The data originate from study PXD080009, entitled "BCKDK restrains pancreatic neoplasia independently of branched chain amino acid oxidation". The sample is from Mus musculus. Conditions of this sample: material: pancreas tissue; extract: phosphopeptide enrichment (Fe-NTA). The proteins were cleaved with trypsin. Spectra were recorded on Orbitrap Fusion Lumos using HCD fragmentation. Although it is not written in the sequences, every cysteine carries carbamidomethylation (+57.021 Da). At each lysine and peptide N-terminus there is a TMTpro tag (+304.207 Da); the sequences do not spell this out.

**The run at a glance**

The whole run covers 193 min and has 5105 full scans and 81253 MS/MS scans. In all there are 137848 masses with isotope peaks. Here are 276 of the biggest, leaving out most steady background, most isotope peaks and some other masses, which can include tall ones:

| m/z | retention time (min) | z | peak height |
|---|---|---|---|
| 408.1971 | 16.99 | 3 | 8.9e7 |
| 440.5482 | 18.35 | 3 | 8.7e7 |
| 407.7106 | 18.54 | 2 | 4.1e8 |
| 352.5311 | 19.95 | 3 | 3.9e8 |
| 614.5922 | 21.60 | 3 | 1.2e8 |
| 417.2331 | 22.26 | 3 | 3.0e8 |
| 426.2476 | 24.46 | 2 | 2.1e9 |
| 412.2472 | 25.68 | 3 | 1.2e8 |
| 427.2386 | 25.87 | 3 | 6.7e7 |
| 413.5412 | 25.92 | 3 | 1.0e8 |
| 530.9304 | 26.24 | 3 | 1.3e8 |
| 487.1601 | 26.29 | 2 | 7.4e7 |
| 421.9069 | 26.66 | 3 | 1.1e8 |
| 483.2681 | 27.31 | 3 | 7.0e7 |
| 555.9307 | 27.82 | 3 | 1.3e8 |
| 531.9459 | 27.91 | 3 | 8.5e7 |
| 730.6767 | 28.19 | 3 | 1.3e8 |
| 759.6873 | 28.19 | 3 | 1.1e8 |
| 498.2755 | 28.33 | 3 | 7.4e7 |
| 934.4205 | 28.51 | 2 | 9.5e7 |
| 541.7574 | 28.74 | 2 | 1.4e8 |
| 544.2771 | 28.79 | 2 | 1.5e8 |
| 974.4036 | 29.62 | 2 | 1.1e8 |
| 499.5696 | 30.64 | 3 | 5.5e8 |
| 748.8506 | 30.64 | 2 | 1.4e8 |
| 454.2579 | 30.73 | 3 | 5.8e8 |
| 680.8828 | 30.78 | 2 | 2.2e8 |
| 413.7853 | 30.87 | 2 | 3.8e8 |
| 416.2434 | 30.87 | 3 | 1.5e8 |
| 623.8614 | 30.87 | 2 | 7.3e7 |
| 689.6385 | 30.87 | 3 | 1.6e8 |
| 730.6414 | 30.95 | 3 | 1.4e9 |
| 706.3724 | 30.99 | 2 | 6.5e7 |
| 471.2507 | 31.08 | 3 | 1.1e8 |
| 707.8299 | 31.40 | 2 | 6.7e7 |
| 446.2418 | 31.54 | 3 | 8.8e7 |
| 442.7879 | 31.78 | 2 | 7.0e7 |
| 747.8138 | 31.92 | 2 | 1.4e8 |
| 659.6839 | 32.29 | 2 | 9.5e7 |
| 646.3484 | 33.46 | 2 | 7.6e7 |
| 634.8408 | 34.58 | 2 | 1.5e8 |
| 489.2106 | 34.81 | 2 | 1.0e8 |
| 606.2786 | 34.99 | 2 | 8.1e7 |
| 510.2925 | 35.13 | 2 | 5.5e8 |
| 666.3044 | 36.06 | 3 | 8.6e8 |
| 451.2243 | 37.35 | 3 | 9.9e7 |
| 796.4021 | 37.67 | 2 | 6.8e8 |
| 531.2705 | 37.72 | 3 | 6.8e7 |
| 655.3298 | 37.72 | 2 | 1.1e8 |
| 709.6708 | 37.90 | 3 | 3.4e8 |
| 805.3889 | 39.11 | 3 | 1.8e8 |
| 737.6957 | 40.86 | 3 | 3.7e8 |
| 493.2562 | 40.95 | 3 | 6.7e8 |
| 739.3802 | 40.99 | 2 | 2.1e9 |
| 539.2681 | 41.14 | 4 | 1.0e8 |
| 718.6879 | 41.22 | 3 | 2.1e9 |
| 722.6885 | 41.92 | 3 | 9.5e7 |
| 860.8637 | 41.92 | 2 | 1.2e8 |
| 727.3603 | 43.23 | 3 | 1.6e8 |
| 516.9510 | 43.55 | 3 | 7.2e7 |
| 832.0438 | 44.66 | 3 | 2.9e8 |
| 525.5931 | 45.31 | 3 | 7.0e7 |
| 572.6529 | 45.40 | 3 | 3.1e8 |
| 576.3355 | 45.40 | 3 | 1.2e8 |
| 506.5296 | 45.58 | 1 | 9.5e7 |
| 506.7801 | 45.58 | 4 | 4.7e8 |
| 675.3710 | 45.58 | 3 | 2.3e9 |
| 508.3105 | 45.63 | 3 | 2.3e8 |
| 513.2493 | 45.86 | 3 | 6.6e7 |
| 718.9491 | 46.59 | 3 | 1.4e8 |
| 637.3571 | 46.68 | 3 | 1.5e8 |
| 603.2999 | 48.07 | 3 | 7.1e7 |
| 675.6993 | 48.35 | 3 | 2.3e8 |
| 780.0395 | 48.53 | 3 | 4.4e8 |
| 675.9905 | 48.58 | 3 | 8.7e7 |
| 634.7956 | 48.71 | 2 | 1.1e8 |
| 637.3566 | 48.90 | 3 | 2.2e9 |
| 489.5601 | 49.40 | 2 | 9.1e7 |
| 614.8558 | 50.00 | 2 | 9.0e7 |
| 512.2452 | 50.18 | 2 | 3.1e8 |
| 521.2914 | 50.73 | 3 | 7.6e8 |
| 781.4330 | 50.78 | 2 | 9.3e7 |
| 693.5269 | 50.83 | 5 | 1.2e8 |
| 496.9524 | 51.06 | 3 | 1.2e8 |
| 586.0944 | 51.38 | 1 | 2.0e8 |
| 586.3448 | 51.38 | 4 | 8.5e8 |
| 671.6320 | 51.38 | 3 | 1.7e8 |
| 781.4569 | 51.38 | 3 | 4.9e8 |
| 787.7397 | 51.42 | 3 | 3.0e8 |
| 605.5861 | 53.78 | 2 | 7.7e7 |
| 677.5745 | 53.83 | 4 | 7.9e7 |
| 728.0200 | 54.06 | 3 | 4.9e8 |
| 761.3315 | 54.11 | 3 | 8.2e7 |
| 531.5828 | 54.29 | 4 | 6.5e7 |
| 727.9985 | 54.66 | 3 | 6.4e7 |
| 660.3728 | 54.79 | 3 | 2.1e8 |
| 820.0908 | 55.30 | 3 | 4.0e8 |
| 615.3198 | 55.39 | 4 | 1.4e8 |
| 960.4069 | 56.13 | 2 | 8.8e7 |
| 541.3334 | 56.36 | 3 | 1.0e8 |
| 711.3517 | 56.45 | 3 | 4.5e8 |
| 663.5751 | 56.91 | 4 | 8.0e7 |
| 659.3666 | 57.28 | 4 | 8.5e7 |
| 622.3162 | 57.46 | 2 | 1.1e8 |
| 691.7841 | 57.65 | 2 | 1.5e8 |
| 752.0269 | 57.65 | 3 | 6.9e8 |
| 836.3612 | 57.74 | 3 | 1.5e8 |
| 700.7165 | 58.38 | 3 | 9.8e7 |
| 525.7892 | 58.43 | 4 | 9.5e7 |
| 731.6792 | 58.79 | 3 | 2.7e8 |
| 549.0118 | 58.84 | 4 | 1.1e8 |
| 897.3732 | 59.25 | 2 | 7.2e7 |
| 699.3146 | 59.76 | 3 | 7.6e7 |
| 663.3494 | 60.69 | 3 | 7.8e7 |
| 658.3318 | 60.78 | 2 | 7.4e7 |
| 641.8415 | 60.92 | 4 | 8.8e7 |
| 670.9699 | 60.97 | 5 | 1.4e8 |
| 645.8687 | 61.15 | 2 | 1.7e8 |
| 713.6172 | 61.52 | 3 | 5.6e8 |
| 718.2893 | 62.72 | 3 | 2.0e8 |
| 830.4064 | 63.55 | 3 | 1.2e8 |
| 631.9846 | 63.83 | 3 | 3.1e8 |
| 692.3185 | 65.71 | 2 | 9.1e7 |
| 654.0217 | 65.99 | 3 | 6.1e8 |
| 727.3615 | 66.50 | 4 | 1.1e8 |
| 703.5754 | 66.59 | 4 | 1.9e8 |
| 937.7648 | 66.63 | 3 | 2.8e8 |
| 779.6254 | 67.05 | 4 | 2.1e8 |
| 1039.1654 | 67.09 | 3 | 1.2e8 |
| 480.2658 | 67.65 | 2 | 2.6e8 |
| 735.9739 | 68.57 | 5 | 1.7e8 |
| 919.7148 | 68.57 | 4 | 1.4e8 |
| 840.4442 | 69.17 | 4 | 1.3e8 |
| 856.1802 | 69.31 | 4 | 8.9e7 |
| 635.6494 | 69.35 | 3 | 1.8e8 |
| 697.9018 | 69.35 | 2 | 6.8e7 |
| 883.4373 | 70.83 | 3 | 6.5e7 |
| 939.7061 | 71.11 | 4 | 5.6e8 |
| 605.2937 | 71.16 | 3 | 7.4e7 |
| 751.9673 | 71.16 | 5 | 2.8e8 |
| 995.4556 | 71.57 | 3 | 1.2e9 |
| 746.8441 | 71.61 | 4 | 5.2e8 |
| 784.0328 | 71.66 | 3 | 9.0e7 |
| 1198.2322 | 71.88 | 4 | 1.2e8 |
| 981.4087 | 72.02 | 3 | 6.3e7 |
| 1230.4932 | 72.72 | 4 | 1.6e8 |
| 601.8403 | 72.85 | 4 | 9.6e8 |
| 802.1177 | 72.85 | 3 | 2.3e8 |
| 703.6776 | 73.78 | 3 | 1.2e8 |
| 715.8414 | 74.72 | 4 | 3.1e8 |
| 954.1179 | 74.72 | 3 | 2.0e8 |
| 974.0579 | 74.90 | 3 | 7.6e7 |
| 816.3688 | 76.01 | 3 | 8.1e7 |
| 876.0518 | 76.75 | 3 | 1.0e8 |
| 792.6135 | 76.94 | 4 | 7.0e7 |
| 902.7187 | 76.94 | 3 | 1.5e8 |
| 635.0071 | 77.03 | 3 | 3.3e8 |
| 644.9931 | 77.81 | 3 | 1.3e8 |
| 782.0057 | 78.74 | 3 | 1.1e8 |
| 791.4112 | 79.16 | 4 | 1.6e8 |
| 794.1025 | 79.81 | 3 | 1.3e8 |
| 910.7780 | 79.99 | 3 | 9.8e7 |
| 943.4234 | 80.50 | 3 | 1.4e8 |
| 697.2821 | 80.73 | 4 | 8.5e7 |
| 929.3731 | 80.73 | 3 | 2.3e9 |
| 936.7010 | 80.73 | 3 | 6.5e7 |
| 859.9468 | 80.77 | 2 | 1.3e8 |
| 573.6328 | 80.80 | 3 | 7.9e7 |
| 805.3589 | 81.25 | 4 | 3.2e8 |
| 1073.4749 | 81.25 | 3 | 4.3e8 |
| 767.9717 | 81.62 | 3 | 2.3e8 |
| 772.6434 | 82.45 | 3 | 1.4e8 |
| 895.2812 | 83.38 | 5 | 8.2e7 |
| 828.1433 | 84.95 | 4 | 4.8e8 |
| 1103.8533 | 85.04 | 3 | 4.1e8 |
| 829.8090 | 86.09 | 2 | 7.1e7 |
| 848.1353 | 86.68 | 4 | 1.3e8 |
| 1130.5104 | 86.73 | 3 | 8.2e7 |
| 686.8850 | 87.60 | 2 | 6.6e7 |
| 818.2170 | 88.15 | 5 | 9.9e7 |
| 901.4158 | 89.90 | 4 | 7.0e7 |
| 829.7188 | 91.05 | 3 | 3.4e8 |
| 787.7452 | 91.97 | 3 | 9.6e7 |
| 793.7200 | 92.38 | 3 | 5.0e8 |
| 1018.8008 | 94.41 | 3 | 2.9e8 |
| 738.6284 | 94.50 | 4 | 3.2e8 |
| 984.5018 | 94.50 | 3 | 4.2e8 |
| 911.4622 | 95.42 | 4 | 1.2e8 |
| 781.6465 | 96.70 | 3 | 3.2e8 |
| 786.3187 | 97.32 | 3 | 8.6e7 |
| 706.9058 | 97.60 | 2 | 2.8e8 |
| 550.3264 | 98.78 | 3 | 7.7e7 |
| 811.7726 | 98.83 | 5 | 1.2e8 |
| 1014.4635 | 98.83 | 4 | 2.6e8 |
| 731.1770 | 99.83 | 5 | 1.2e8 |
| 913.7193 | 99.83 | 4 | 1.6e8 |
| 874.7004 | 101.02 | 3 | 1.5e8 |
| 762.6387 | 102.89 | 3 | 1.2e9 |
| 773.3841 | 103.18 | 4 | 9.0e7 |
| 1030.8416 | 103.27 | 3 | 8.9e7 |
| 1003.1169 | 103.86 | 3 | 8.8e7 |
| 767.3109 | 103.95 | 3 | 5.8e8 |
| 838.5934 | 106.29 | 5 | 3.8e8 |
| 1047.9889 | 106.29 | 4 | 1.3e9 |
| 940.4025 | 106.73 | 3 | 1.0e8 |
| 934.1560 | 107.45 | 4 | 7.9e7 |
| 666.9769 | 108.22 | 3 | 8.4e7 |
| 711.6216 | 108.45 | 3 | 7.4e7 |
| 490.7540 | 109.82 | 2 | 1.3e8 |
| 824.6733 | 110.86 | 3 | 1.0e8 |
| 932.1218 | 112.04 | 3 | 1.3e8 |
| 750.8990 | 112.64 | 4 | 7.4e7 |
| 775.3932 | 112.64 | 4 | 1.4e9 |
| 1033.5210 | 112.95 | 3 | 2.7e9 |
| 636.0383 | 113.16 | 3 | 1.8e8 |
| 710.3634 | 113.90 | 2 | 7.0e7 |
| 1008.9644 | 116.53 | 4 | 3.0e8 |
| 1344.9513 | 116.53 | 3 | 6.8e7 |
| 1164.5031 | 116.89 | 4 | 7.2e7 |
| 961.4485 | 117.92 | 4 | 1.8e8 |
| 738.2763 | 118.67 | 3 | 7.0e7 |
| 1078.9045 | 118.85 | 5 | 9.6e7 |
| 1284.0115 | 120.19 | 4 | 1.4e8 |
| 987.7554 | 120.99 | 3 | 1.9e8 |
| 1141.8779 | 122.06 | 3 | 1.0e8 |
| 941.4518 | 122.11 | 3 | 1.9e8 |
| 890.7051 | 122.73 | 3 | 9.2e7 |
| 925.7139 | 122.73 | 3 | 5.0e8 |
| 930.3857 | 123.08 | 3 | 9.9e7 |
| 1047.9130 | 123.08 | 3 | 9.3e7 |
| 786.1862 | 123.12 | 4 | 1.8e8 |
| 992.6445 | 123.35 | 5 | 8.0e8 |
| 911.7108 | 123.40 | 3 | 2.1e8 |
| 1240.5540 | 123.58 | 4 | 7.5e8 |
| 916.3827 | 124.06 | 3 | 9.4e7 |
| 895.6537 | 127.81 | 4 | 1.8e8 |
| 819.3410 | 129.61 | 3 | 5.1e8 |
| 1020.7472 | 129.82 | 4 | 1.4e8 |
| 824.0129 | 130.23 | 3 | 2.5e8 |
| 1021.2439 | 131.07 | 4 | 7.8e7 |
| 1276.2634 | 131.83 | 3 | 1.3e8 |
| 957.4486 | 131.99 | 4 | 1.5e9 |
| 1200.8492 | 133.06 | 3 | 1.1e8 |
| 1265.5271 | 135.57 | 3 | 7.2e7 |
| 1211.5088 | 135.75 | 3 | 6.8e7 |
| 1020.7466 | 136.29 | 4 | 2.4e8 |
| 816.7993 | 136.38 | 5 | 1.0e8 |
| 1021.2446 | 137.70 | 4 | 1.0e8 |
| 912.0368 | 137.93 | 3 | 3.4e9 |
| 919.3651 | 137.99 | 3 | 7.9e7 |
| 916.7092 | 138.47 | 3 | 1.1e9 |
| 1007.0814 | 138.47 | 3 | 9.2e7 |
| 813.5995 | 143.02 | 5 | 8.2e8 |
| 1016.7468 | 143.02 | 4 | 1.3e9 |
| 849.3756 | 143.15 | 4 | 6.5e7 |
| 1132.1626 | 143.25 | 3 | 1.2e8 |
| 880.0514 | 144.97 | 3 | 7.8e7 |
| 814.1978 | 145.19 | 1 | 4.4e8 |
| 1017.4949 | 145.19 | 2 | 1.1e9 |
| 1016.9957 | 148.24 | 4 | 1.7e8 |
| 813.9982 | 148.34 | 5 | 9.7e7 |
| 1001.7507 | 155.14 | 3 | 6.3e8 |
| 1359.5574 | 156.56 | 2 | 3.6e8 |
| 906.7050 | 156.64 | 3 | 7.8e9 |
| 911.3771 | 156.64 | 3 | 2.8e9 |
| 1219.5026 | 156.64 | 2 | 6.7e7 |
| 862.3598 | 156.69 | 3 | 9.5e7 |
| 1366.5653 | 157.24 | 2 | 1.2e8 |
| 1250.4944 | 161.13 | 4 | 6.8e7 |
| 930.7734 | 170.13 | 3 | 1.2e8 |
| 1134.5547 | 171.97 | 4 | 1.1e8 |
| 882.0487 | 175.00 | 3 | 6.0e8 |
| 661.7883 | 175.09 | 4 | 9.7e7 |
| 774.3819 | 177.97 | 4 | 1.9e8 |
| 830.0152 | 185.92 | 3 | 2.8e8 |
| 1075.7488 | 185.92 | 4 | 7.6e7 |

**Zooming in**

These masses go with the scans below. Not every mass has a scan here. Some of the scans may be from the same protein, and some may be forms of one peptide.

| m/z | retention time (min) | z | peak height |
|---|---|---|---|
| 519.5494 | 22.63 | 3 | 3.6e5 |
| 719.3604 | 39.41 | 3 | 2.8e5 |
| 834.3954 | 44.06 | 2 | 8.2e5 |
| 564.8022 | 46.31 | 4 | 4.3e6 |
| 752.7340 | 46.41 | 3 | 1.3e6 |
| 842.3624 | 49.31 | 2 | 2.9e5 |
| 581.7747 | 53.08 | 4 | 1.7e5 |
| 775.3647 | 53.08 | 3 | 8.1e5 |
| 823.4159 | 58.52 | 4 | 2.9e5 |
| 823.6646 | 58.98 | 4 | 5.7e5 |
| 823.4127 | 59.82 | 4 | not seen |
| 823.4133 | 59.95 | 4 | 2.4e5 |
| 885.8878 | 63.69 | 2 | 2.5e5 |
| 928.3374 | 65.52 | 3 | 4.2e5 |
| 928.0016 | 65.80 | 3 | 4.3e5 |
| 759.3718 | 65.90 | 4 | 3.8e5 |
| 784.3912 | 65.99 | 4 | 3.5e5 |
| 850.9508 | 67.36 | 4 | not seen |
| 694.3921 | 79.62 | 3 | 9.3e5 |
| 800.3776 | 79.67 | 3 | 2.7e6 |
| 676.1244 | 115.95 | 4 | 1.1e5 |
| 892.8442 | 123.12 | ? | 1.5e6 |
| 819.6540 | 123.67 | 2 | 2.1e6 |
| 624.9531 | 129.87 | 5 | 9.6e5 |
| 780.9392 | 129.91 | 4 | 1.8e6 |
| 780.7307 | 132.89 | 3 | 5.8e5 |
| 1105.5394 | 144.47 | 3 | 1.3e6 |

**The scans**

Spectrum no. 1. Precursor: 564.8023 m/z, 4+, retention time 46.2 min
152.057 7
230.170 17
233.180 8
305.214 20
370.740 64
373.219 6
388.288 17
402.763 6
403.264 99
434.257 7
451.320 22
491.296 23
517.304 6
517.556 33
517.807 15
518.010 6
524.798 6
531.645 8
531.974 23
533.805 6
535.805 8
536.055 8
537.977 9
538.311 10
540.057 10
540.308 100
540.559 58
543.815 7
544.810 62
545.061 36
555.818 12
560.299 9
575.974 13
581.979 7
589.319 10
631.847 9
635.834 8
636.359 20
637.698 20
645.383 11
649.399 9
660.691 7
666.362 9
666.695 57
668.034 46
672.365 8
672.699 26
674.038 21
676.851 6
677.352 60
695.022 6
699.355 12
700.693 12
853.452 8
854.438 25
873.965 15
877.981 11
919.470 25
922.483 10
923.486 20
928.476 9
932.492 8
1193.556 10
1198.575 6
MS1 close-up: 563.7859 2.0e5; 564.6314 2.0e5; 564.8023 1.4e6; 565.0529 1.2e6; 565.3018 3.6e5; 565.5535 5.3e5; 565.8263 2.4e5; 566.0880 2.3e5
Ion assignments:
mz,ion
451.32,y(1)
403.26,y(4)^2
434.26,b(1)
491.30,b(3)^2
555.82,b(4)^2
635.83,b(5)^2
524.80,y(6)-98^2
589.32,y(7)-98^2
677.35,b(6)-98^2
540.31,precursor-98^4
560.30,precursor-18^4
305.21,whole tag
540.56,precursor-98^4 iso1
Suggested sequence: EKDECT[+79.9663]PTRK 99%
Source protein: U2 snRNP-associated SURP motif-containing protein (U2surp, Q6NV83)

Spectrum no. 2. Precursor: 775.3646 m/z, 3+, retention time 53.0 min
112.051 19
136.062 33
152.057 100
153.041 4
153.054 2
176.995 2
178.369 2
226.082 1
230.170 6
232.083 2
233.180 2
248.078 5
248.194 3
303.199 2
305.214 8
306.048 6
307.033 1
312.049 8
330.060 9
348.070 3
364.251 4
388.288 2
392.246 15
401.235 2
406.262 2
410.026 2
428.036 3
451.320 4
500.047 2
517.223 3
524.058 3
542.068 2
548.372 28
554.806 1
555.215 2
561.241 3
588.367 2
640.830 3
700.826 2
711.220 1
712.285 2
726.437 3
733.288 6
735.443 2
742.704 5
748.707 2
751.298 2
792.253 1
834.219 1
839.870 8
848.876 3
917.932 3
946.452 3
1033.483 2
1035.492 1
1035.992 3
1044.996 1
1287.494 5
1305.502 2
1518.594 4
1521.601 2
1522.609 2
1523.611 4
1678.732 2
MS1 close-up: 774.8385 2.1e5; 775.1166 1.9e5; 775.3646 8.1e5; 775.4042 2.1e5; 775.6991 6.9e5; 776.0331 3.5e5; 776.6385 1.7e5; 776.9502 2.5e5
Ion assignments:
mz,ion
451.32,y(1)
548.37,y(2)
392.25,b(1)
946.45,b(8)
517.22,y(6)-17^2
554.81,y(7)-98^2
640.83,y(9)-98^2
917.93,y(16)-98^2
700.83,b(13)-98^2
1678.73,b(15)-98
839.87,b(15)-98^2
364.25,a(1)
742.70,precursor-98^3
305.21,whole tag
Suggested sequence: SPGGGGNDGDRGS[+79.9663]YDPK 90%
Source protein: Isoform Alpha of Nectin-2 (Nectin2, P32507-2) (or a close relative)

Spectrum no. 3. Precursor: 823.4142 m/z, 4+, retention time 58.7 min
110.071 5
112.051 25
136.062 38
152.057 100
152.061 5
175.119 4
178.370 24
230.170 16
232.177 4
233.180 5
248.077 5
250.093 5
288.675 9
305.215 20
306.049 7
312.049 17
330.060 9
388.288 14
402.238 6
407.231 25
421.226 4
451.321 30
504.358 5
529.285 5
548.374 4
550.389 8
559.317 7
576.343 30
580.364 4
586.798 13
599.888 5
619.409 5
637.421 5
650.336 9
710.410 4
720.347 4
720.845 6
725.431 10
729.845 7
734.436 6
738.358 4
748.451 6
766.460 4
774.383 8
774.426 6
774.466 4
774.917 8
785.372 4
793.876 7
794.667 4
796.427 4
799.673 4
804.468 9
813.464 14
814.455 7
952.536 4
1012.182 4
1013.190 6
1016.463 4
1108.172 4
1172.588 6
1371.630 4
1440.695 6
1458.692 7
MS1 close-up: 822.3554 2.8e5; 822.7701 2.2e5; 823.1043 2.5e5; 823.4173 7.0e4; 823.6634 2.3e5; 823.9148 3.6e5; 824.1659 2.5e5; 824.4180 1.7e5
Ion assignments:
mz,ion
451.32,y(1)
550.39,y(2)
637.42,y(3)
766.46,y(4)
599.89,y(5)^2
813.46,y(9)^2
576.34,b(2)
288.68,b(2)^2
619.41,y(3)-18
748.45,y(4)-18
804.47,y(9)-18^2
559.32,b(2)-17
407.23,b(5)-98^2
720.35,b(11)-98^2
305.22,whole tag
720.85,b(11)-98^2 iso1
Suggested sequence: RDPGT[+79.9663]PENGNDQPQSDKESVK 70% or RDPGTPENGNDQPQS[+79.9663]DKESVK 15%
Source protein: Endomucin (Emcn, Q9R0H2)

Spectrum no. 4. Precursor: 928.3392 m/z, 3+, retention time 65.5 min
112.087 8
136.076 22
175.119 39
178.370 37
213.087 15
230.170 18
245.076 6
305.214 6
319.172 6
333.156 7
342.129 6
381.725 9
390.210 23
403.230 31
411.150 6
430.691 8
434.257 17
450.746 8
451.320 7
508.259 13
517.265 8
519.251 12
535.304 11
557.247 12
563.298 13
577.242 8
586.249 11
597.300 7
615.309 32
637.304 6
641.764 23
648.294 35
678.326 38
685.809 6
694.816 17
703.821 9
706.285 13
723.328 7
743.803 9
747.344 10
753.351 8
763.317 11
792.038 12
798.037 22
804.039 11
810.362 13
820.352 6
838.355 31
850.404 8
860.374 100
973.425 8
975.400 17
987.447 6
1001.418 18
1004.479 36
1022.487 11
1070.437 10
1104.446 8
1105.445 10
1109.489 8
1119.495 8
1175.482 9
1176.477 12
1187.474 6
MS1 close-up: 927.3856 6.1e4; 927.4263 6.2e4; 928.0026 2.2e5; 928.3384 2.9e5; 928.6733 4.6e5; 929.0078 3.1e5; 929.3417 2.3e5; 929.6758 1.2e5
Ion assignments:
mz,ion
175.12,y(1)
319.17,y(3)
390.21,y(4)
519.25,y(5)
648.29,y(6)
763.32,y(7)
860.37,y(8)
430.69,y(8)^2
975.40,y(9)
1104.45,y(10)
1175.48,y(11)
434.26,b(1)
563.30,b(2)
678.33,b(3)
838.36,b(4)
1001.42,b(5)
820.35,b(4)-18
1070.44,b(6)-98
535.30,a(2)
810.36,a(4)
973.43,a(5)
213.09,internal-DP
245.08,internal-ED
342.13,internal-EDP
112.09,Imm-R-17
136.08,Imm-Y
305.21,whole tag
1105.45,y(10) iso1
1176.48,y(11) iso1
Suggested sequence: EEDCYS[+79.9663]ET[+79.9663]EAEDPDEEAGSR via the M+1 peak 98%
Source protein: Connector enhancer of kinase suppressor of Ras 1 (Cnksr1, A2A9K7)

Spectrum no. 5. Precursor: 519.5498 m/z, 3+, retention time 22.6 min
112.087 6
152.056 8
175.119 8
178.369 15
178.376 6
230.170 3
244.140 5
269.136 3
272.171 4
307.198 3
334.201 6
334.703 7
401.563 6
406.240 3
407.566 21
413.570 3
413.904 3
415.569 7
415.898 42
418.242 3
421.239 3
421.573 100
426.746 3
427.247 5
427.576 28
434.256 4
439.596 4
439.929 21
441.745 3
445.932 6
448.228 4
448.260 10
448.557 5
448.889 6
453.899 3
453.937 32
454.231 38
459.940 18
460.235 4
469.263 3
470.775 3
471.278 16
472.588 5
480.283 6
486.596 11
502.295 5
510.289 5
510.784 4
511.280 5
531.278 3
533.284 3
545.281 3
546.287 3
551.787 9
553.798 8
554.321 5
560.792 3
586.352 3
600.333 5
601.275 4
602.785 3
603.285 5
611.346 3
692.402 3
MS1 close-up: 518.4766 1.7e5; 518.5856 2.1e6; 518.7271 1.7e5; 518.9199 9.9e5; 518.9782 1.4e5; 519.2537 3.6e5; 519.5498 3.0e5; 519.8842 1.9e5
Ion assignments: none made
Suggested sequence: unassigned

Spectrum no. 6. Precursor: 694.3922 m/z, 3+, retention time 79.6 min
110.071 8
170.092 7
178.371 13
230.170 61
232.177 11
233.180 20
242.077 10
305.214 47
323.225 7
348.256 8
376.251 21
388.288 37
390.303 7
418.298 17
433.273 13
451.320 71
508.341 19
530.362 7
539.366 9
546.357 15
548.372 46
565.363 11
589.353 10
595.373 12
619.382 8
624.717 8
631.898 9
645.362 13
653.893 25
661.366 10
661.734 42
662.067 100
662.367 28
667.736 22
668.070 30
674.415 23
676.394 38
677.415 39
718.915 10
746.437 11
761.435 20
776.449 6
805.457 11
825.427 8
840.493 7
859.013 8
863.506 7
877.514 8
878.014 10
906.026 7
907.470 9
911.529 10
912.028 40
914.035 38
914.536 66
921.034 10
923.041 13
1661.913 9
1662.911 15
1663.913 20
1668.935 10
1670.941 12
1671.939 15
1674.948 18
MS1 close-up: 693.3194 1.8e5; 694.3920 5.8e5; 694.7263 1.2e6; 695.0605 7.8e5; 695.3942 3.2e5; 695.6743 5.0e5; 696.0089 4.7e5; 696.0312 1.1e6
Ion assignments:
mz,ion
451.32,y(1)
677.42,y(3)
376.25,b(1)
433.27,b(2)
546.36,b(3)
674.42,b(4)
805.46,b(5)
619.38,b(6)^2
746.44,y(4)-98
653.89,b(7)-98^2
348.26,a(1)
661.73,precursor-98^3
305.21,whole tag
Suggested sequence: AGLQMKS[+79.9663]PEK 98%
Source protein: Pygopus 2 (Pygo2, Q80V76)

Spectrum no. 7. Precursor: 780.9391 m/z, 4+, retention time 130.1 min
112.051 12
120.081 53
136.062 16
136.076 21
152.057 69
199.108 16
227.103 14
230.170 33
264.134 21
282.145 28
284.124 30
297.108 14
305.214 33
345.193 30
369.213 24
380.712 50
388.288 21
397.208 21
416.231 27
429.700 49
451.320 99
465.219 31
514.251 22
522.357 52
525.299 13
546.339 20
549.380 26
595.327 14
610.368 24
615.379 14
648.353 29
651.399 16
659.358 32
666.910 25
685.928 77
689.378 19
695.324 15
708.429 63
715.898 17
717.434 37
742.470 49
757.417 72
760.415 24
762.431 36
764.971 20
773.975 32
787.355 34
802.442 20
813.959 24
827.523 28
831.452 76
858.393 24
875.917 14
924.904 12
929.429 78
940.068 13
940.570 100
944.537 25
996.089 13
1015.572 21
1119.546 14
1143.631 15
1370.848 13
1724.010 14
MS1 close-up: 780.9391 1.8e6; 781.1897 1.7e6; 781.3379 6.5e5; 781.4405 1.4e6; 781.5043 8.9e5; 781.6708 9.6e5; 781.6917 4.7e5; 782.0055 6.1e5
Ion assignments:
mz,ion
451.32,y(1)
549.38,y(4)^2
1370.85,y(7)
685.93,y(7)^2
742.47,y(8)^2
827.52,y(10)^2
940.57,y(12)^2
787.36,b(4)
858.39,b(5)
929.43,b(6)
996.09,y(13)-17^2
689.38,b(4)-98
760.42,b(5)-98
831.45,b(6)-98
944.54,b(7)-98
1015.57,b(8)-98
1143.63,b(9)-98
284.12,internal-PEG
397.21,internal-PEGL
305.21,whole tag
Suggested sequence: SVS[+79.9663]EAALAQPEGLLGTDTLKK 60% or S[+79.9663]VSEAALAQPEGLLGTDTLKK 40%
Source protein: Hormone-sensitive lipase (Lipe, P54310)

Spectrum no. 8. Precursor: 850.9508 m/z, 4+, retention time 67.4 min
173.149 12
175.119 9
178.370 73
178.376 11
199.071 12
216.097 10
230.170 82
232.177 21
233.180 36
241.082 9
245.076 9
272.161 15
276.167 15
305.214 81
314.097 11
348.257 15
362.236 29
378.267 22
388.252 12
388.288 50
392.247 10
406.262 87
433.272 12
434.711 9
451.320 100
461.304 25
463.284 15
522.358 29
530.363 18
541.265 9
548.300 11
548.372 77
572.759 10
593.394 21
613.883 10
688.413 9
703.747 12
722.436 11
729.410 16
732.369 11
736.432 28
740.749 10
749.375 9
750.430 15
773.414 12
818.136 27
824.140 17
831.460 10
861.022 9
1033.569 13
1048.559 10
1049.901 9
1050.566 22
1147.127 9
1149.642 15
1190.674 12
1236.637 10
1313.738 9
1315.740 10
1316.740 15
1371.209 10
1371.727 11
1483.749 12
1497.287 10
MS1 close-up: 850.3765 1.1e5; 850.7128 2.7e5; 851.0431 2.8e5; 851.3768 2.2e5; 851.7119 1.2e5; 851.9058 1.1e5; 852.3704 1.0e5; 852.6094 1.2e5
Ion assignments: none made
Suggested sequence: unknown

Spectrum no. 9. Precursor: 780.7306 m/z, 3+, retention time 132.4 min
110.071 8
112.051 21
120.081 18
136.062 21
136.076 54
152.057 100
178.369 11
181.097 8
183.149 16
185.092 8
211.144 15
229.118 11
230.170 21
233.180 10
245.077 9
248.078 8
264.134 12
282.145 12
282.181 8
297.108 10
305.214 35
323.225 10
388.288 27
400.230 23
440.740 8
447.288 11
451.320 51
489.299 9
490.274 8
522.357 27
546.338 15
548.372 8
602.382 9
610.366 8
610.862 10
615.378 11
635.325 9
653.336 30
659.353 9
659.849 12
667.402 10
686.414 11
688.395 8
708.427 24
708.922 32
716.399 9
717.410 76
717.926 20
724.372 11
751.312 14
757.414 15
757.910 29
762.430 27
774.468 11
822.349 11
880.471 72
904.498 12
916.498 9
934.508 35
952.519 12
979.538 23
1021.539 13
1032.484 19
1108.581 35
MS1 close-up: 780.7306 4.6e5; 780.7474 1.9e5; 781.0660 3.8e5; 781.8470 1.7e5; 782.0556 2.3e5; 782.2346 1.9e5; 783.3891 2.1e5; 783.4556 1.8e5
Ion assignments:
mz,ion
400.23,y(3)
751.31,y(6)
822.35,y(7)
1032.48,y(9)
489.30,b(2)
602.38,b(3)
717.41,b(4)
880.47,b(5)
979.54,b(6)
1108.58,b(7)
653.34,y(6)-98
724.37,y(7)-98
934.51,y(9)-98
1021.54,y(10)-98
282.18,internal-PLA
136.08,Imm-Y
305.21,whole tag
Suggested sequence: PSLDYVELSPLAPSS[+79.9663]PQR 85% or PSLDYVELSPLAPS[+79.9663]SPQR 10%
Source protein: TRIO and F-actin-binding protein (Triobp, Q99KW3)

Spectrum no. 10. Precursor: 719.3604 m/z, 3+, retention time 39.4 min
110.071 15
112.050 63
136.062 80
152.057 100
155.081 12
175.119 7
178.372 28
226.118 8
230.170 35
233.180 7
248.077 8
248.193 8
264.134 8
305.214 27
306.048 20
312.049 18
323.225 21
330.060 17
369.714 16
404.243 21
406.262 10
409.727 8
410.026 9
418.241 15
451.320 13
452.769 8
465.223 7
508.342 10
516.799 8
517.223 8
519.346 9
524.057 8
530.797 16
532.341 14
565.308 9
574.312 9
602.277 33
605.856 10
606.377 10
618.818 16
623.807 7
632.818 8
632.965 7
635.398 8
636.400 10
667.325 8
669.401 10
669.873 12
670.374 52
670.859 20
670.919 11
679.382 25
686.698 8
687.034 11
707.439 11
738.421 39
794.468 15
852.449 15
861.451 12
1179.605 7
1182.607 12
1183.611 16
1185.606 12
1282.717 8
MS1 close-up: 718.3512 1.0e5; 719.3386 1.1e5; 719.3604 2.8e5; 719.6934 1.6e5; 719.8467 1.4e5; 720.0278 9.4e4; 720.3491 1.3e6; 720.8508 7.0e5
Ion assignments:
mz,ion
451.32,y(1)
508.34,y(2)
636.40,y(3)
707.44,y(4)
794.47,y(5)
406.26,b(1)
519.35,b(2)
606.38,b(3)
632.82,b(9)-98^2
686.70,precursor-98^3
110.07,Imm-H
305.21,whole tag
687.03,precursor-98^3 iso1
Suggested sequence: TISHES[+79.9663]GEHSAQGK 70% or TIS[+79.9663]HESGEHSAQGK 20%
Source protein: Endomucin (Emcn, Q9R0H2)

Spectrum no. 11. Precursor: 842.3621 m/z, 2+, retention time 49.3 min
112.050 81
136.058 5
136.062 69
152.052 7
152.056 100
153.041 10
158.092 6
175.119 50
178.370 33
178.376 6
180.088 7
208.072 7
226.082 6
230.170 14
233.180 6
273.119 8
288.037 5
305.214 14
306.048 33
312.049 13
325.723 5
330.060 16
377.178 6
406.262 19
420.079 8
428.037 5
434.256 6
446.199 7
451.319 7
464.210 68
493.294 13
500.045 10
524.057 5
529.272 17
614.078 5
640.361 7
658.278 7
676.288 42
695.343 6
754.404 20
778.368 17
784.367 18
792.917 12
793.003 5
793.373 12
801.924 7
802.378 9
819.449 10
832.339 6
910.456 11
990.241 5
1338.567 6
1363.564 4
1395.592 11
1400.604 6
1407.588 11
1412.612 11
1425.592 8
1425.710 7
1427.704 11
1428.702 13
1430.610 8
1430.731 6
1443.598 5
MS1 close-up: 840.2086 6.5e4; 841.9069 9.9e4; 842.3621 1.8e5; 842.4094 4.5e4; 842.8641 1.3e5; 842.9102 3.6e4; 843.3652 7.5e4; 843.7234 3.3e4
Ion assignments:
mz,ion
175.12,y(1)
377.18,y(3)
464.21,y(4)
676.29,y(6)
406.26,b(1)
493.29,b(2)
640.36,b(3)
754.40,b(4)
158.09,y(1)-17
273.12,y(2)-17
446.20,y(4)-18
658.28,y(6)-18
832.34,y(8)-98
910.46,b(6)-98
793.37,precursor-98^2
305.21,whole tag
Suggested sequence: TSFNSS[+79.9663]PDSSDR 85% or TSFNS[+79.9663]SPDSSDR 10%
Source protein: Connector enhancer of kinase suppressor of Ras 1 (Cnksr1, A2A9K7)

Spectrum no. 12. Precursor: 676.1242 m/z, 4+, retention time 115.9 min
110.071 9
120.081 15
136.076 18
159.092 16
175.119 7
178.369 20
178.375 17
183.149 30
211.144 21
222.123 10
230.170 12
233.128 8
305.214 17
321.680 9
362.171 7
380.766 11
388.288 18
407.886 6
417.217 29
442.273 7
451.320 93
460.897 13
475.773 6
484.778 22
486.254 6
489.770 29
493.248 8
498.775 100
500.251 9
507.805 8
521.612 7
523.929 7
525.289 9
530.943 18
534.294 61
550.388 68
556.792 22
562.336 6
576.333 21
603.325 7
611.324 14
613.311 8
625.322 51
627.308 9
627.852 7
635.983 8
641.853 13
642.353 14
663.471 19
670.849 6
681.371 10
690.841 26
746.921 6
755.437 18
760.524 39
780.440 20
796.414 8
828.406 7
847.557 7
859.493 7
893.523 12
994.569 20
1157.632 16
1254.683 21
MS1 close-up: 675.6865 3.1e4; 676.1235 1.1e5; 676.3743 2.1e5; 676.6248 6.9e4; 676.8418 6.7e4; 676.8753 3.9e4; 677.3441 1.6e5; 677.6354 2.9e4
Ion assignments:
mz,ion
451.32,y(1)
550.39,y(2)
663.47,y(3)
760.52,y(4)
380.77,y(4)^2
847.56,y(5)
500.25,b(6)^2
556.79,b(7)^2
625.32,b(8)^2
417.22,b(8)^3
690.84,b(9)^2
460.90,b(9)^3
493.25,b(10)^3
530.94,b(11)^3
507.81,b(7)-98^2
576.33,b(8)-98^2
641.85,b(9)-98^2
746.92,b(11)-98^2
183.15,internal-PL-28
211.14,internal-PL
110.07,Imm-H
136.08,Imm-Y
305.21,whole tag
642.35,b(9)-98^2 iso1
Suggested sequence: RSS[+79.9663]QGVLHMPLYTSPIVK 55% or RS[+79.9663]SQGVLHMPLYTSPIVK 45%
Source protein: Hormone-sensitive lipase (Lipe, P54310)

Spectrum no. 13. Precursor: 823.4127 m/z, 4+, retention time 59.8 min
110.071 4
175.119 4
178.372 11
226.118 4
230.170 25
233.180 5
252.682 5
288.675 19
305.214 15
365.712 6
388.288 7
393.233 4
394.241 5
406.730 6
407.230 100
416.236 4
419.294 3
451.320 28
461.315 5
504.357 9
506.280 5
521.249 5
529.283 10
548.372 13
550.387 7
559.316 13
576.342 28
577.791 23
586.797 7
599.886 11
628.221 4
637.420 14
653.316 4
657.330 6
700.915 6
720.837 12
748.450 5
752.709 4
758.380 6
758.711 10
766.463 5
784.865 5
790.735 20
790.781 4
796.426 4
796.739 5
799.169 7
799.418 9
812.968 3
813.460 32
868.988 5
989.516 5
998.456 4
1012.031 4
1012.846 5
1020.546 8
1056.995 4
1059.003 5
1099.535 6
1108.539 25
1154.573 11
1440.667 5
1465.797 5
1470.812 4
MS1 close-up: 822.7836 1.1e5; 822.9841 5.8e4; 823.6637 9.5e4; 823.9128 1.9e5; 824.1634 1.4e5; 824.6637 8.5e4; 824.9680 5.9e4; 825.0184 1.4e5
Ion assignments:
mz,ion
451.32,y(1)
550.39,y(2)
637.42,y(3)
766.46,y(4)
599.89,y(5)^2
461.32,b(1)
576.34,b(2)
288.68,b(2)^2
365.71,b(4)^2
416.24,b(5)^2
529.28,b(7)^2
748.45,y(4)-18
1108.54,y(14)-18^2
559.32,b(2)-17
813.46,b(5)-18
407.23,b(5)-18^2
1154.57,b(8)-17
577.79,b(8)-17^2
1440.67,b(11)-17
720.84,b(11)-17^2
784.87,b(12)-17^2
226.12,internal-QP
305.21,whole tag
Suggested sequence: RDPGTPENGNDQPQS[+79.9663]DKESVK 80% or RDPGT[+79.9663]PENGNDQPQSDKESVK 15%
Source protein: Endomucin (Emcn, Q9R0H2)

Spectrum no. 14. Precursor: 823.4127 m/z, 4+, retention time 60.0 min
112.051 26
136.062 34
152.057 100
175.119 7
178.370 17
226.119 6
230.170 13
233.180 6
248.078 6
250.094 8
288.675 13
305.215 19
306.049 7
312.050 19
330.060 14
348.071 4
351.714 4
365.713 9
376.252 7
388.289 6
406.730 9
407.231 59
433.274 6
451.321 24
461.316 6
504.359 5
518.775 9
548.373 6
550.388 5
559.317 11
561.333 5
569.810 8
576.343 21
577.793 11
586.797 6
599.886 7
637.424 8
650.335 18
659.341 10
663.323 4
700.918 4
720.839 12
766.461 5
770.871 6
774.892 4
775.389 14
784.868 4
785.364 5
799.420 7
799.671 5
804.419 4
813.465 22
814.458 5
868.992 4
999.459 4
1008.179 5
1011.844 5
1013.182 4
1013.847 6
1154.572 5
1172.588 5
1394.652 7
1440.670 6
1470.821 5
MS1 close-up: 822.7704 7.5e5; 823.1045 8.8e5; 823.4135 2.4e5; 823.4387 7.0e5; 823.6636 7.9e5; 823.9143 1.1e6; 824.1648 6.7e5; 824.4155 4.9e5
Ion assignments:
mz,ion
451.32,y(1)
550.39,y(2)
637.42,y(3)
766.46,y(4)
599.89,y(5)^2
700.92,y(7)^2
813.47,y(9)^2
461.32,b(1)
576.34,b(2)
288.68,b(2)^2
365.71,b(4)^2
868.99,y(10)-17^2
559.32,b(2)-17
407.23,b(5)-98^2
305.22,whole tag
Suggested sequence: RDPGT[+79.9663]PENGNDQPQSDKESVK 95%
Source protein: Endomucin (Emcn, Q9R0H2)

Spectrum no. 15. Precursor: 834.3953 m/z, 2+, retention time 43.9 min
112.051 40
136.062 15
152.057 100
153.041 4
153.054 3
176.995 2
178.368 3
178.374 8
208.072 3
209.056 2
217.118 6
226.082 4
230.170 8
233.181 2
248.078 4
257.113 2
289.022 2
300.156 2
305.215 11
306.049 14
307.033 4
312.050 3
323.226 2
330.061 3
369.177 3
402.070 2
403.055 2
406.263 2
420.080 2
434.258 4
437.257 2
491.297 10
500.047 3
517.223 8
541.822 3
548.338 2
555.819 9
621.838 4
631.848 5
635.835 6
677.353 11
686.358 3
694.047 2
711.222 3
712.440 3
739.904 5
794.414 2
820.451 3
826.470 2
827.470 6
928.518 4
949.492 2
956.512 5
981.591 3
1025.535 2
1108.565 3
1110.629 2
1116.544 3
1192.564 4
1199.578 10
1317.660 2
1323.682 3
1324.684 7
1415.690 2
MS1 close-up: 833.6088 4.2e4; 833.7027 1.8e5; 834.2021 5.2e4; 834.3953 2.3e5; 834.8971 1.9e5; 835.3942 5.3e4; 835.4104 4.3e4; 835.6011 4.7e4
Compared with scan 1, this peptide measures about 588.40 Da lighter. The peaks in common include that scan's b(1), b(4)^2 and b(5)^2.
Ion assignments:
mz,ion
217.12,y(2)
434.26,b(1)
981.59,b(3)
1110.63,b(4)
555.82,b(4)^2
635.84,b(5)^2
300.16,y(3)-98
677.35,b(6)-98^2
406.26,a(1)
305.22,whole tag
Suggested sequence: EKDECT[+79.9663]PT 70%
Source protein: U2 snRNP-associated SURP motif-containing protein (U2surp, Q6NV83), if the peptide is right

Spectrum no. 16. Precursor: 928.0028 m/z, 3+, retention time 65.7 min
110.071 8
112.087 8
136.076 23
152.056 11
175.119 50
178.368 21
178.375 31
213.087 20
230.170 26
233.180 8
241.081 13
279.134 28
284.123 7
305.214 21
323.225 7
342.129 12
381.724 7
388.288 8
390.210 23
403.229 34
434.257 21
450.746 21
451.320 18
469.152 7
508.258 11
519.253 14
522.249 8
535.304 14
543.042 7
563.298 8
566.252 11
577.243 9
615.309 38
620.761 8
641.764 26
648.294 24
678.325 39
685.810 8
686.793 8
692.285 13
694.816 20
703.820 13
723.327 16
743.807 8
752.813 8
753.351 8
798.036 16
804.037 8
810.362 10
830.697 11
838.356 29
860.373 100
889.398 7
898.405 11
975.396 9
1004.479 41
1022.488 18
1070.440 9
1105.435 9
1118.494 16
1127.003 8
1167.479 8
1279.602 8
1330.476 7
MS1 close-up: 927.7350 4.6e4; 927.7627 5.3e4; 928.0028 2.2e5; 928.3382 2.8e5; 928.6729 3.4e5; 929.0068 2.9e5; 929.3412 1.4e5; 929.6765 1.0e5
Ion assignments:
mz,ion
175.12,y(1)
390.21,y(4)
519.25,y(5)
648.29,y(6)
860.37,y(8)
975.40,y(9)
434.26,b(1)
563.30,b(2)
678.33,b(3)
838.36,b(4)
1070.44,b(6)-98
535.30,a(2)
810.36,a(4)
342.13,internal-EDP
112.09,Imm-R-17
136.08,Imm-Y
305.21,whole tag
Suggested sequence: EEDCYS[+79.9663]ET[+79.9663]EAEDPDEEAGSR 90%
Source protein: Connector enhancer of kinase suppressor of Ras 1 (Cnksr1, A2A9K7)

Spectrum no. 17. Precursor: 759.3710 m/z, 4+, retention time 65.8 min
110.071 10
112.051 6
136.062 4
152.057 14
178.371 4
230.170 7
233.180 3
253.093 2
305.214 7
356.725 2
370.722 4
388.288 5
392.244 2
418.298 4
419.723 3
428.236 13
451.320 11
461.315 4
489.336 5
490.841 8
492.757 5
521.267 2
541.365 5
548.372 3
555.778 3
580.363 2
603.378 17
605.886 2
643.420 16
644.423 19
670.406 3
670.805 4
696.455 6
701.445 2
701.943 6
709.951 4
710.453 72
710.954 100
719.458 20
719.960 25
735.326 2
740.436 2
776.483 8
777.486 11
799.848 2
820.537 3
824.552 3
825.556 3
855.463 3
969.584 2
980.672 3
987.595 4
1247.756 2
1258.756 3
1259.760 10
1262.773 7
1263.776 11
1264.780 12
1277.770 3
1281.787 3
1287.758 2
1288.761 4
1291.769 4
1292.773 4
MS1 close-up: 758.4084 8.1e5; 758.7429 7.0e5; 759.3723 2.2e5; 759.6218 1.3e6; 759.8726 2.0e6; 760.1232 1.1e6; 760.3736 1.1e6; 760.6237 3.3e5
Ion assignments:
mz,ion
418.30,b(1)
489.34,b(2)
740.44,b(4)
370.72,b(4)^2
855.46,b(5)
428.24,b(5)^2
419.72,b(5)-17^2
110.07,Imm-H
305.21,whole tag
Suggested sequence: LAHNDPPQQYSPSLATTSSSSHNPGH 35%
Source protein: TRIO and F-actin-binding protein (Triobp, Q99KW3), if the peptide is right

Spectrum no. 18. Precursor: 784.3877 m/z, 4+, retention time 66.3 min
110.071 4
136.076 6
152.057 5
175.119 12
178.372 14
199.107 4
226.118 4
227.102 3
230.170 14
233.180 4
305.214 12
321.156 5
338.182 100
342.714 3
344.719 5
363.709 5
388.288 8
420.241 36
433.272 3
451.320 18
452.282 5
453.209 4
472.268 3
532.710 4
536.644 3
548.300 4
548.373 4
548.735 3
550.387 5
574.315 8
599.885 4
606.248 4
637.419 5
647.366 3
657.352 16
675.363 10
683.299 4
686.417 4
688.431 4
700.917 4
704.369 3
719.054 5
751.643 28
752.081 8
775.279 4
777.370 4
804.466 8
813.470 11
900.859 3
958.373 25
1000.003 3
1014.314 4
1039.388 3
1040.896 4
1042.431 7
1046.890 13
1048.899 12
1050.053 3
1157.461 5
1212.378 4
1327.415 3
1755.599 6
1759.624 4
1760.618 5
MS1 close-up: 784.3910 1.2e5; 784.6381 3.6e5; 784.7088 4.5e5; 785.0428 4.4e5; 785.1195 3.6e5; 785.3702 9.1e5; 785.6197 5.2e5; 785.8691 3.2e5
Relative to scan 14, the neutral mass is about 156.10 Da lighter. Recurring here: scan 14's y(1), y(2), y(3) and y(5)^2. Moved by the same mass: scan 14's b(2) to 420.24 (b(1) here).
Ion assignments:
mz,ion
451.32,y(1)
550.39,y(2)
637.42,y(3)
599.89,y(5)^2
420.24,b(1)
574.32,b(3)
675.36,b(4)
804.47,y(9)-98^2
657.35,b(4)-18
647.37,a(4)
305.21,whole tag
Suggested sequence: DPGTPENGNDQPQS[+79.9663]DKESVK 60% or DPGT[+79.9663]PENGNDQPQSDKESVK 30%
Source protein: Endomucin (Emcn, Q9R0H2)

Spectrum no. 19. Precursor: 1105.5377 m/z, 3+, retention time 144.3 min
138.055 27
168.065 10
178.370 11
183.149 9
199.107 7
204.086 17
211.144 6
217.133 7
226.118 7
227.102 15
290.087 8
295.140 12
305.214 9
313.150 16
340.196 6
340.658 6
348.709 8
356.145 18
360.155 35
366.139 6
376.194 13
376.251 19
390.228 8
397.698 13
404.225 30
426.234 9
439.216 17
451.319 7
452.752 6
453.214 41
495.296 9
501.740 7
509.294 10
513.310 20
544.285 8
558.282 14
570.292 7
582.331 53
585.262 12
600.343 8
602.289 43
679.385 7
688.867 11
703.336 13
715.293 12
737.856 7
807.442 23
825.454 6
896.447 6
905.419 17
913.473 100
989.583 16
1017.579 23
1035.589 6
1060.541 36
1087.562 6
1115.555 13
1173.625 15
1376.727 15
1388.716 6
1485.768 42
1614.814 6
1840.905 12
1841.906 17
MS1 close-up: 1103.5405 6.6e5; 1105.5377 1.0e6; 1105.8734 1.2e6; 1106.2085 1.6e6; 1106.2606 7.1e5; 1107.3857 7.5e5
Ion assignments:
mz,ion
376.19,y(3)
602.29,y(5)
703.34,y(6)
913.47,y(8)
1060.54,y(9)
1173.63,y(10)
1388.72,y(12)
1485.77,y(13)
1614.81,y(14)
1840.91,y(16)
376.25,b(1)
513.31,b(2)
340.66,b(3)^2
905.42,b(5)
453.21,b(5)^2
501.74,b(6)^2
1115.56,b(7)
558.28,b(7)^2
737.86,b(10)^2
585.26,y(5)-17
896.45,y(8)-17
495.30,b(2)-18
582.33,b(3)-98
679.39,b(4)-98
340.20,b(4)-98^2
807.44,b(5)-98
404.23,b(5)-98^2
452.75,b(6)-98^2
1017.58,b(7)-98
509.29,b(7)-98^2
1376.73,b(10)-98
688.87,b(10)-98^2
1087.56,a(7)
183.15,internal-PL-28
199.11,internal-TP
211.14,internal-PL
226.12,internal-PQ
227.10,internal-PE
295.14,internal-PSQ-18
313.15,internal-PSQ
356.15,internal-PEE
360.16,internal-PFD
426.23,internal-PSQL
570.29,internal-PLPFD
715.29,internal-PFDPEE
305.21,whole tag
1841.91,y(16) iso1
Suggested sequence: AHS[+79.9663]PQPLPFDPEEPSQLFPLTPENSR 99%
Source protein: Connector enhancer of kinase suppressor of Ras 1 (Cnksr1, A2A9K7)

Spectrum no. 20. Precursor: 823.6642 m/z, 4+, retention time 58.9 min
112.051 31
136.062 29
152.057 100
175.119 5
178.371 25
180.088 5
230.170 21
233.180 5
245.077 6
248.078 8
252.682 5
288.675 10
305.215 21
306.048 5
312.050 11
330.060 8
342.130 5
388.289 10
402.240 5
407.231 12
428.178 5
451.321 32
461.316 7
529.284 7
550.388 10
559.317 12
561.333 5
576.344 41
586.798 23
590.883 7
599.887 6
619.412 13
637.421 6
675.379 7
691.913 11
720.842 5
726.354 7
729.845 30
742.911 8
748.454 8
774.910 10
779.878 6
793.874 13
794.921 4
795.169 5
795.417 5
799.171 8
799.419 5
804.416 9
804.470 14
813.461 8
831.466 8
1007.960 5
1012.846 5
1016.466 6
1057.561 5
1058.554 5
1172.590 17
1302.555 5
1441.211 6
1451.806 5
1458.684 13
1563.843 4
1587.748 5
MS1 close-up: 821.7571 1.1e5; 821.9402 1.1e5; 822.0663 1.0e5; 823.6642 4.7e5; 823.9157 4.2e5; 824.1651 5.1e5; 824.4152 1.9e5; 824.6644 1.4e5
Compared with scan 14, this peptide measures about 1.01 Da heavier. Recurring here: scan 14's b(1), b(2), b(2)^2, y(1), y(2), y(3) and y(5)^2.
Ion assignments:
mz,ion
451.32,y(1)
550.39,y(2)
637.42,y(3)
599.89,y(5)^2
461.32,b(1)
576.34,b(2)
288.68,b(2)^2
831.47,b(5)
1057.56,b(7)
529.28,b(7)^2
1172.59,b(8)
586.80,b(8)^2
1458.68,b(11)
729.85,b(11)^2
793.87,b(12)^2
619.41,y(3)-18
748.45,y(4)-18
590.88,y(5)-18^2
691.91,y(7)-98^2
804.47,y(9)-98^2
559.32,b(2)-17
813.46,b(5)-18
407.23,b(5)-18^2
720.84,b(11)-18^2
799.17,precursor-98^4
245.08,internal-EN[+0.9840]
342.13,internal-PEN[+0.9840]
305.22,whole tag
799.42,precursor-98^4 iso1
Suggested sequence: RDPGTPEN[+0.9840]GNDQPQS[+79.9663]DKESVK 90%
Source protein: Endomucin (Emcn, Q9R0H2)

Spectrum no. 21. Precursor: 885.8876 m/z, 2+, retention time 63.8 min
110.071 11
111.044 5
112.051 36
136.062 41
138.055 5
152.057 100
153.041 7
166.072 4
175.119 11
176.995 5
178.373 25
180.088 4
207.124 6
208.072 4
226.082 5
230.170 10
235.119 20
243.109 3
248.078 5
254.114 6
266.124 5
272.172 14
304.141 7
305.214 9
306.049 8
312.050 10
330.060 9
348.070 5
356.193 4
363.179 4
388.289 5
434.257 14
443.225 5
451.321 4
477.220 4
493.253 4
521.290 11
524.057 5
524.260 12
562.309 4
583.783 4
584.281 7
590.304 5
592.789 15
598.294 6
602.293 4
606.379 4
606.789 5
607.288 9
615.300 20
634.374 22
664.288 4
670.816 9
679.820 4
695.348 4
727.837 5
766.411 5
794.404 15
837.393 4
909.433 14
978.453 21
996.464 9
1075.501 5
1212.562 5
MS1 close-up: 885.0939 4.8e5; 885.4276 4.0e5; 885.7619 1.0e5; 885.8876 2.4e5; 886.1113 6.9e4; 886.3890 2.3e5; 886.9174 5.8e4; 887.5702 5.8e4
Ion assignments:
mz,ion
598.29,y(5)
695.35,y(6)
434.26,b(1)
521.29,b(2)
634.37,b(3)
794.40,b(4)
909.43,b(5)
443.23,y(4)-18
978.45,b(6)-98
1075.50,b(7)-98
1212.56,b(8)-98
606.79,b(8)-98^2
670.82,b(9)-98^2
727.84,b(10)-98^2
606.38,a(3)
766.41,a(4)
356.19,internal-QNL
363.18,internal-PHQ
477.22,internal-PHQN
493.25,internal-HQNL
590.30,internal-PHQNL
110.07,Imm-H
305.21,whole tag
Suggested sequence: ESLCDS[+79.9663]PHQNLS 99%
Source protein: U2 snRNP-associated SURP motif-containing protein (U2surp, Q6NV83)

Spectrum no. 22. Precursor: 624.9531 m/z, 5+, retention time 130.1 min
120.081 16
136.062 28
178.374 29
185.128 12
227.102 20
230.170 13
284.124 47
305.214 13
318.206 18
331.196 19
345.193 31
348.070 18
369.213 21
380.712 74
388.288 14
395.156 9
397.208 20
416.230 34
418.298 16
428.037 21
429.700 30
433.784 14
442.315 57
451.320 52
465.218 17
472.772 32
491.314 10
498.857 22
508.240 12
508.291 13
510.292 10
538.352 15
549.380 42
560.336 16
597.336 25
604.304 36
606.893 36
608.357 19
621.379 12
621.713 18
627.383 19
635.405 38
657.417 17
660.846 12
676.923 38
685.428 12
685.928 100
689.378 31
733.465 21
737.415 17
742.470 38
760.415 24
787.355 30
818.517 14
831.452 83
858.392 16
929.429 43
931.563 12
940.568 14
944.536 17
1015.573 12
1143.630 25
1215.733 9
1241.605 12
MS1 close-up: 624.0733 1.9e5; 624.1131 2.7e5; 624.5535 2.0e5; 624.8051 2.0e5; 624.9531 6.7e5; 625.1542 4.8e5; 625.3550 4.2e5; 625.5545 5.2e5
Ion assignments:
mz,ion
451.32,y(1)
442.32,y(2)^2
498.86,y(3)^2
549.38,y(4)^2
606.89,y(5)^2
657.42,y(6)^2
685.93,y(7)^2
742.47,y(8)^2
940.57,y(12)^2
627.38,y(12)^3
491.31,b(2)
787.36,b(4)
858.39,b(5)
929.43,b(6)
1241.61,b(9)
676.92,y(7)-18^2
733.47,y(8)-18^2
818.52,y(10)-18^2
931.56,y(12)-18^2
560.34,b(3)-98
689.38,b(4)-98
760.42,b(5)-98
831.45,b(6)-98
944.54,b(7)-98
1015.57,b(8)-98
1143.63,b(9)-98
185.13,internal-AL
227.10,internal-PE
284.12,internal-PEG
397.21,internal-PEGL
510.29,internal-PEGLL
305.21,whole tag
Suggested sequence: SVS[+79.9663]EAALAQPEGLLGTDTLKK 95%
Source protein: Hormone-sensitive lipase (Lipe, P54310)

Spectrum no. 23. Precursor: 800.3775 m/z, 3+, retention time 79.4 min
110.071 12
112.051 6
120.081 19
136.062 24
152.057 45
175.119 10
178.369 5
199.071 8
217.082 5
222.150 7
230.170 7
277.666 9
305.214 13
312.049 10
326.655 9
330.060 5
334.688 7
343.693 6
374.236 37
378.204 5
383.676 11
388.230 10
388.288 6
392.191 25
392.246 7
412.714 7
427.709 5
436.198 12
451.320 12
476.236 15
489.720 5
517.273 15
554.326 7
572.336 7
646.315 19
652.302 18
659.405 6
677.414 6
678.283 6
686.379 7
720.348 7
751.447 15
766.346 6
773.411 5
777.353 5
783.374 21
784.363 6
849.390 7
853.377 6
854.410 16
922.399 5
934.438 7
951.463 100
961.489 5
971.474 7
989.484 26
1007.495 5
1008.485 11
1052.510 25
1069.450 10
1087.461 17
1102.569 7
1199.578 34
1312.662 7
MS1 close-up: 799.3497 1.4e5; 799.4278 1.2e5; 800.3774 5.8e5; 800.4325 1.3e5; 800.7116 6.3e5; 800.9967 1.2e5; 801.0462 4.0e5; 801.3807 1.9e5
Ion assignments:
mz,ion
175.12,y(1)
388.23,y(3)
517.27,y(4)
646.32,y(5)
783.37,y(6)
392.19,y(6)^2
854.41,y(7)
427.71,y(7)^2
951.46,y(8)
476.24,y(8)^2
1052.51,y(9)
1199.58,y(10)
1312.66,y(11)
784.36,b(4)
1087.46,b(7)
383.68,y(6)-17^2
934.44,y(8)-17
572.34,b(3)-98
652.30,b(3)-18
686.38,b(4)-98
766.35,b(4)-18
773.41,b(5)-98
853.38,b(5)-18
989.48,b(7)-98
1069.45,b(7)-18
1102.57,b(8)-98
199.07,internal-SE-18
217.08,internal-SE
678.28,internal-PAHEEN
110.07,Imm-H
120.08,Imm-F
305.21,whole tag
Suggested sequence: S[+79.9663]PTNSSEIFTPAHEENVR 98%
Source protein: Mapk-regulated corepressor-interacting protein 1 (Mcrip1, Q3UGS4)

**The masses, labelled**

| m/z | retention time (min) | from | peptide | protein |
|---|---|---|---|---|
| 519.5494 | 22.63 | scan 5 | unassigned | - |
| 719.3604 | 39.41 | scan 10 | TISHES[+79.9663]GEHSAQGK (site uncertain) | Emcn |
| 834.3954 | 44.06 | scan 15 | EKDECT[+79.9663]PT (uncertain) | U2surp, if the peptide is right |
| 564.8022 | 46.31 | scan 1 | EKDECT[+79.9663]PTRK | U2surp |
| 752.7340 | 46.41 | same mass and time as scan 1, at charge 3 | EKDECT[+79.9663]PTRK | U2surp |
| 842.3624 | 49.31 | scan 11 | TSFNSS[+79.9663]PDSSDR (site uncertain) | Cnksr1 |
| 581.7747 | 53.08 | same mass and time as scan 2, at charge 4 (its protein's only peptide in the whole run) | SPGGGGNDGDRGS[+79.9663]YDPK | Nectin2 (or a close relative) (rests on one peptide) |
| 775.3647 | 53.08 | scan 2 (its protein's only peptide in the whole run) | SPGGGGNDGDRGS[+79.9663]YDPK | Nectin2 (or a close relative) (rests on one peptide) |
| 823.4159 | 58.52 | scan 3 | RDPGT[+79.9663]PENGNDQPQSDKESVK (site uncertain) | Emcn |
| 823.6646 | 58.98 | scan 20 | RDPGTPEN[+0.9840]GNDQPQS[+79.9663]DKESVK | Emcn |
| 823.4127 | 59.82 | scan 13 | RDPGTPENGNDQPQS[+79.9663]DKESVK (site uncertain) | Emcn |
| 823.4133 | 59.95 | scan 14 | RDPGT[+79.9663]PENGNDQPQSDKESVK | Emcn |
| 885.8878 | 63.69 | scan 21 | ESLCDS[+79.9663]PHQNLS | U2surp |
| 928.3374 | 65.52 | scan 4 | EEDCYS[+79.9663]ET[+79.9663]EAEDPDEEAGSR via the M+1 peak | Cnksr1 |
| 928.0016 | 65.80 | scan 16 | EEDCYS[+79.9663]ET[+79.9663]EAEDPDEEAGSR | Cnksr1 |
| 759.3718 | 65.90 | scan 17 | LAHNDPPQQYSPSLATTSSSSHNPGH (only a guess) | Triobp, if the peptide is right |
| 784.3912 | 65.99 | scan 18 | DPGTPENGNDQPQS[+79.9663]DKESVK (site uncertain) | Emcn |
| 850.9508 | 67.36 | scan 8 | unassigned | - |
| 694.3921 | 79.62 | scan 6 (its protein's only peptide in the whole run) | AGLQMKS[+79.9663]PEK | Pygo2 (rests on one peptide) |
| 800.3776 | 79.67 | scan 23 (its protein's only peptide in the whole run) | S[+79.9663]PTNSSEIFTPAHEENVR | Mcrip1 (rests on one peptide) |
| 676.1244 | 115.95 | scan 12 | RSS[+79.9663]QGVLHMPLYTSPIVK (site uncertain) | Lipe |
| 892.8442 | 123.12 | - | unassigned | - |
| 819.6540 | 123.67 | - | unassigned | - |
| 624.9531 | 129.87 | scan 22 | SVS[+79.9663]EAALAQPEGLLGTDTLKK | Lipe |
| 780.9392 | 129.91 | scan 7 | SVS[+79.9663]EAALAQPEGLLGTDTLKK (site uncertain) | Lipe |
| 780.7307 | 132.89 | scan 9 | PSLDYVELSPLAPSS[+79.9663]PQR (site uncertain) | Triobp |
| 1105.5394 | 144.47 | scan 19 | AHS[+79.9663]PQPLPFDPEEPSQLFPLTPENSR | Cnksr1 |

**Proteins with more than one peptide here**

- Scans 1 and 21: 2 peptides of U2 snRNP-associated SURP motif-containing protein (U2surp, Q6NV83). These scans cover residues 62-73 and 914-923 of its 1029 residues. Scan 15 may belong here too.
- Scans 3, 10, 13, 14, 18 and 20: 3 peptides of Endomucin (Emcn, Q9R0H2). These scans cover residues 219-239 and 245-258 of its 261 residues.
- Scans 4, 11, 16 and 19: 3 peptides of Connector enhancer of kinase suppressor of Ras 1 (Cnksr1, A2A9K7). These scans cover residues 500-519, 544-555 and 670-695 of its 700 residues.
- Scans 7, 12 and 22: 2 peptides of Hormone-sensitive lipase (Lipe, P54310). These scans cover residues 557-577 and 649-666 of its 759 residues.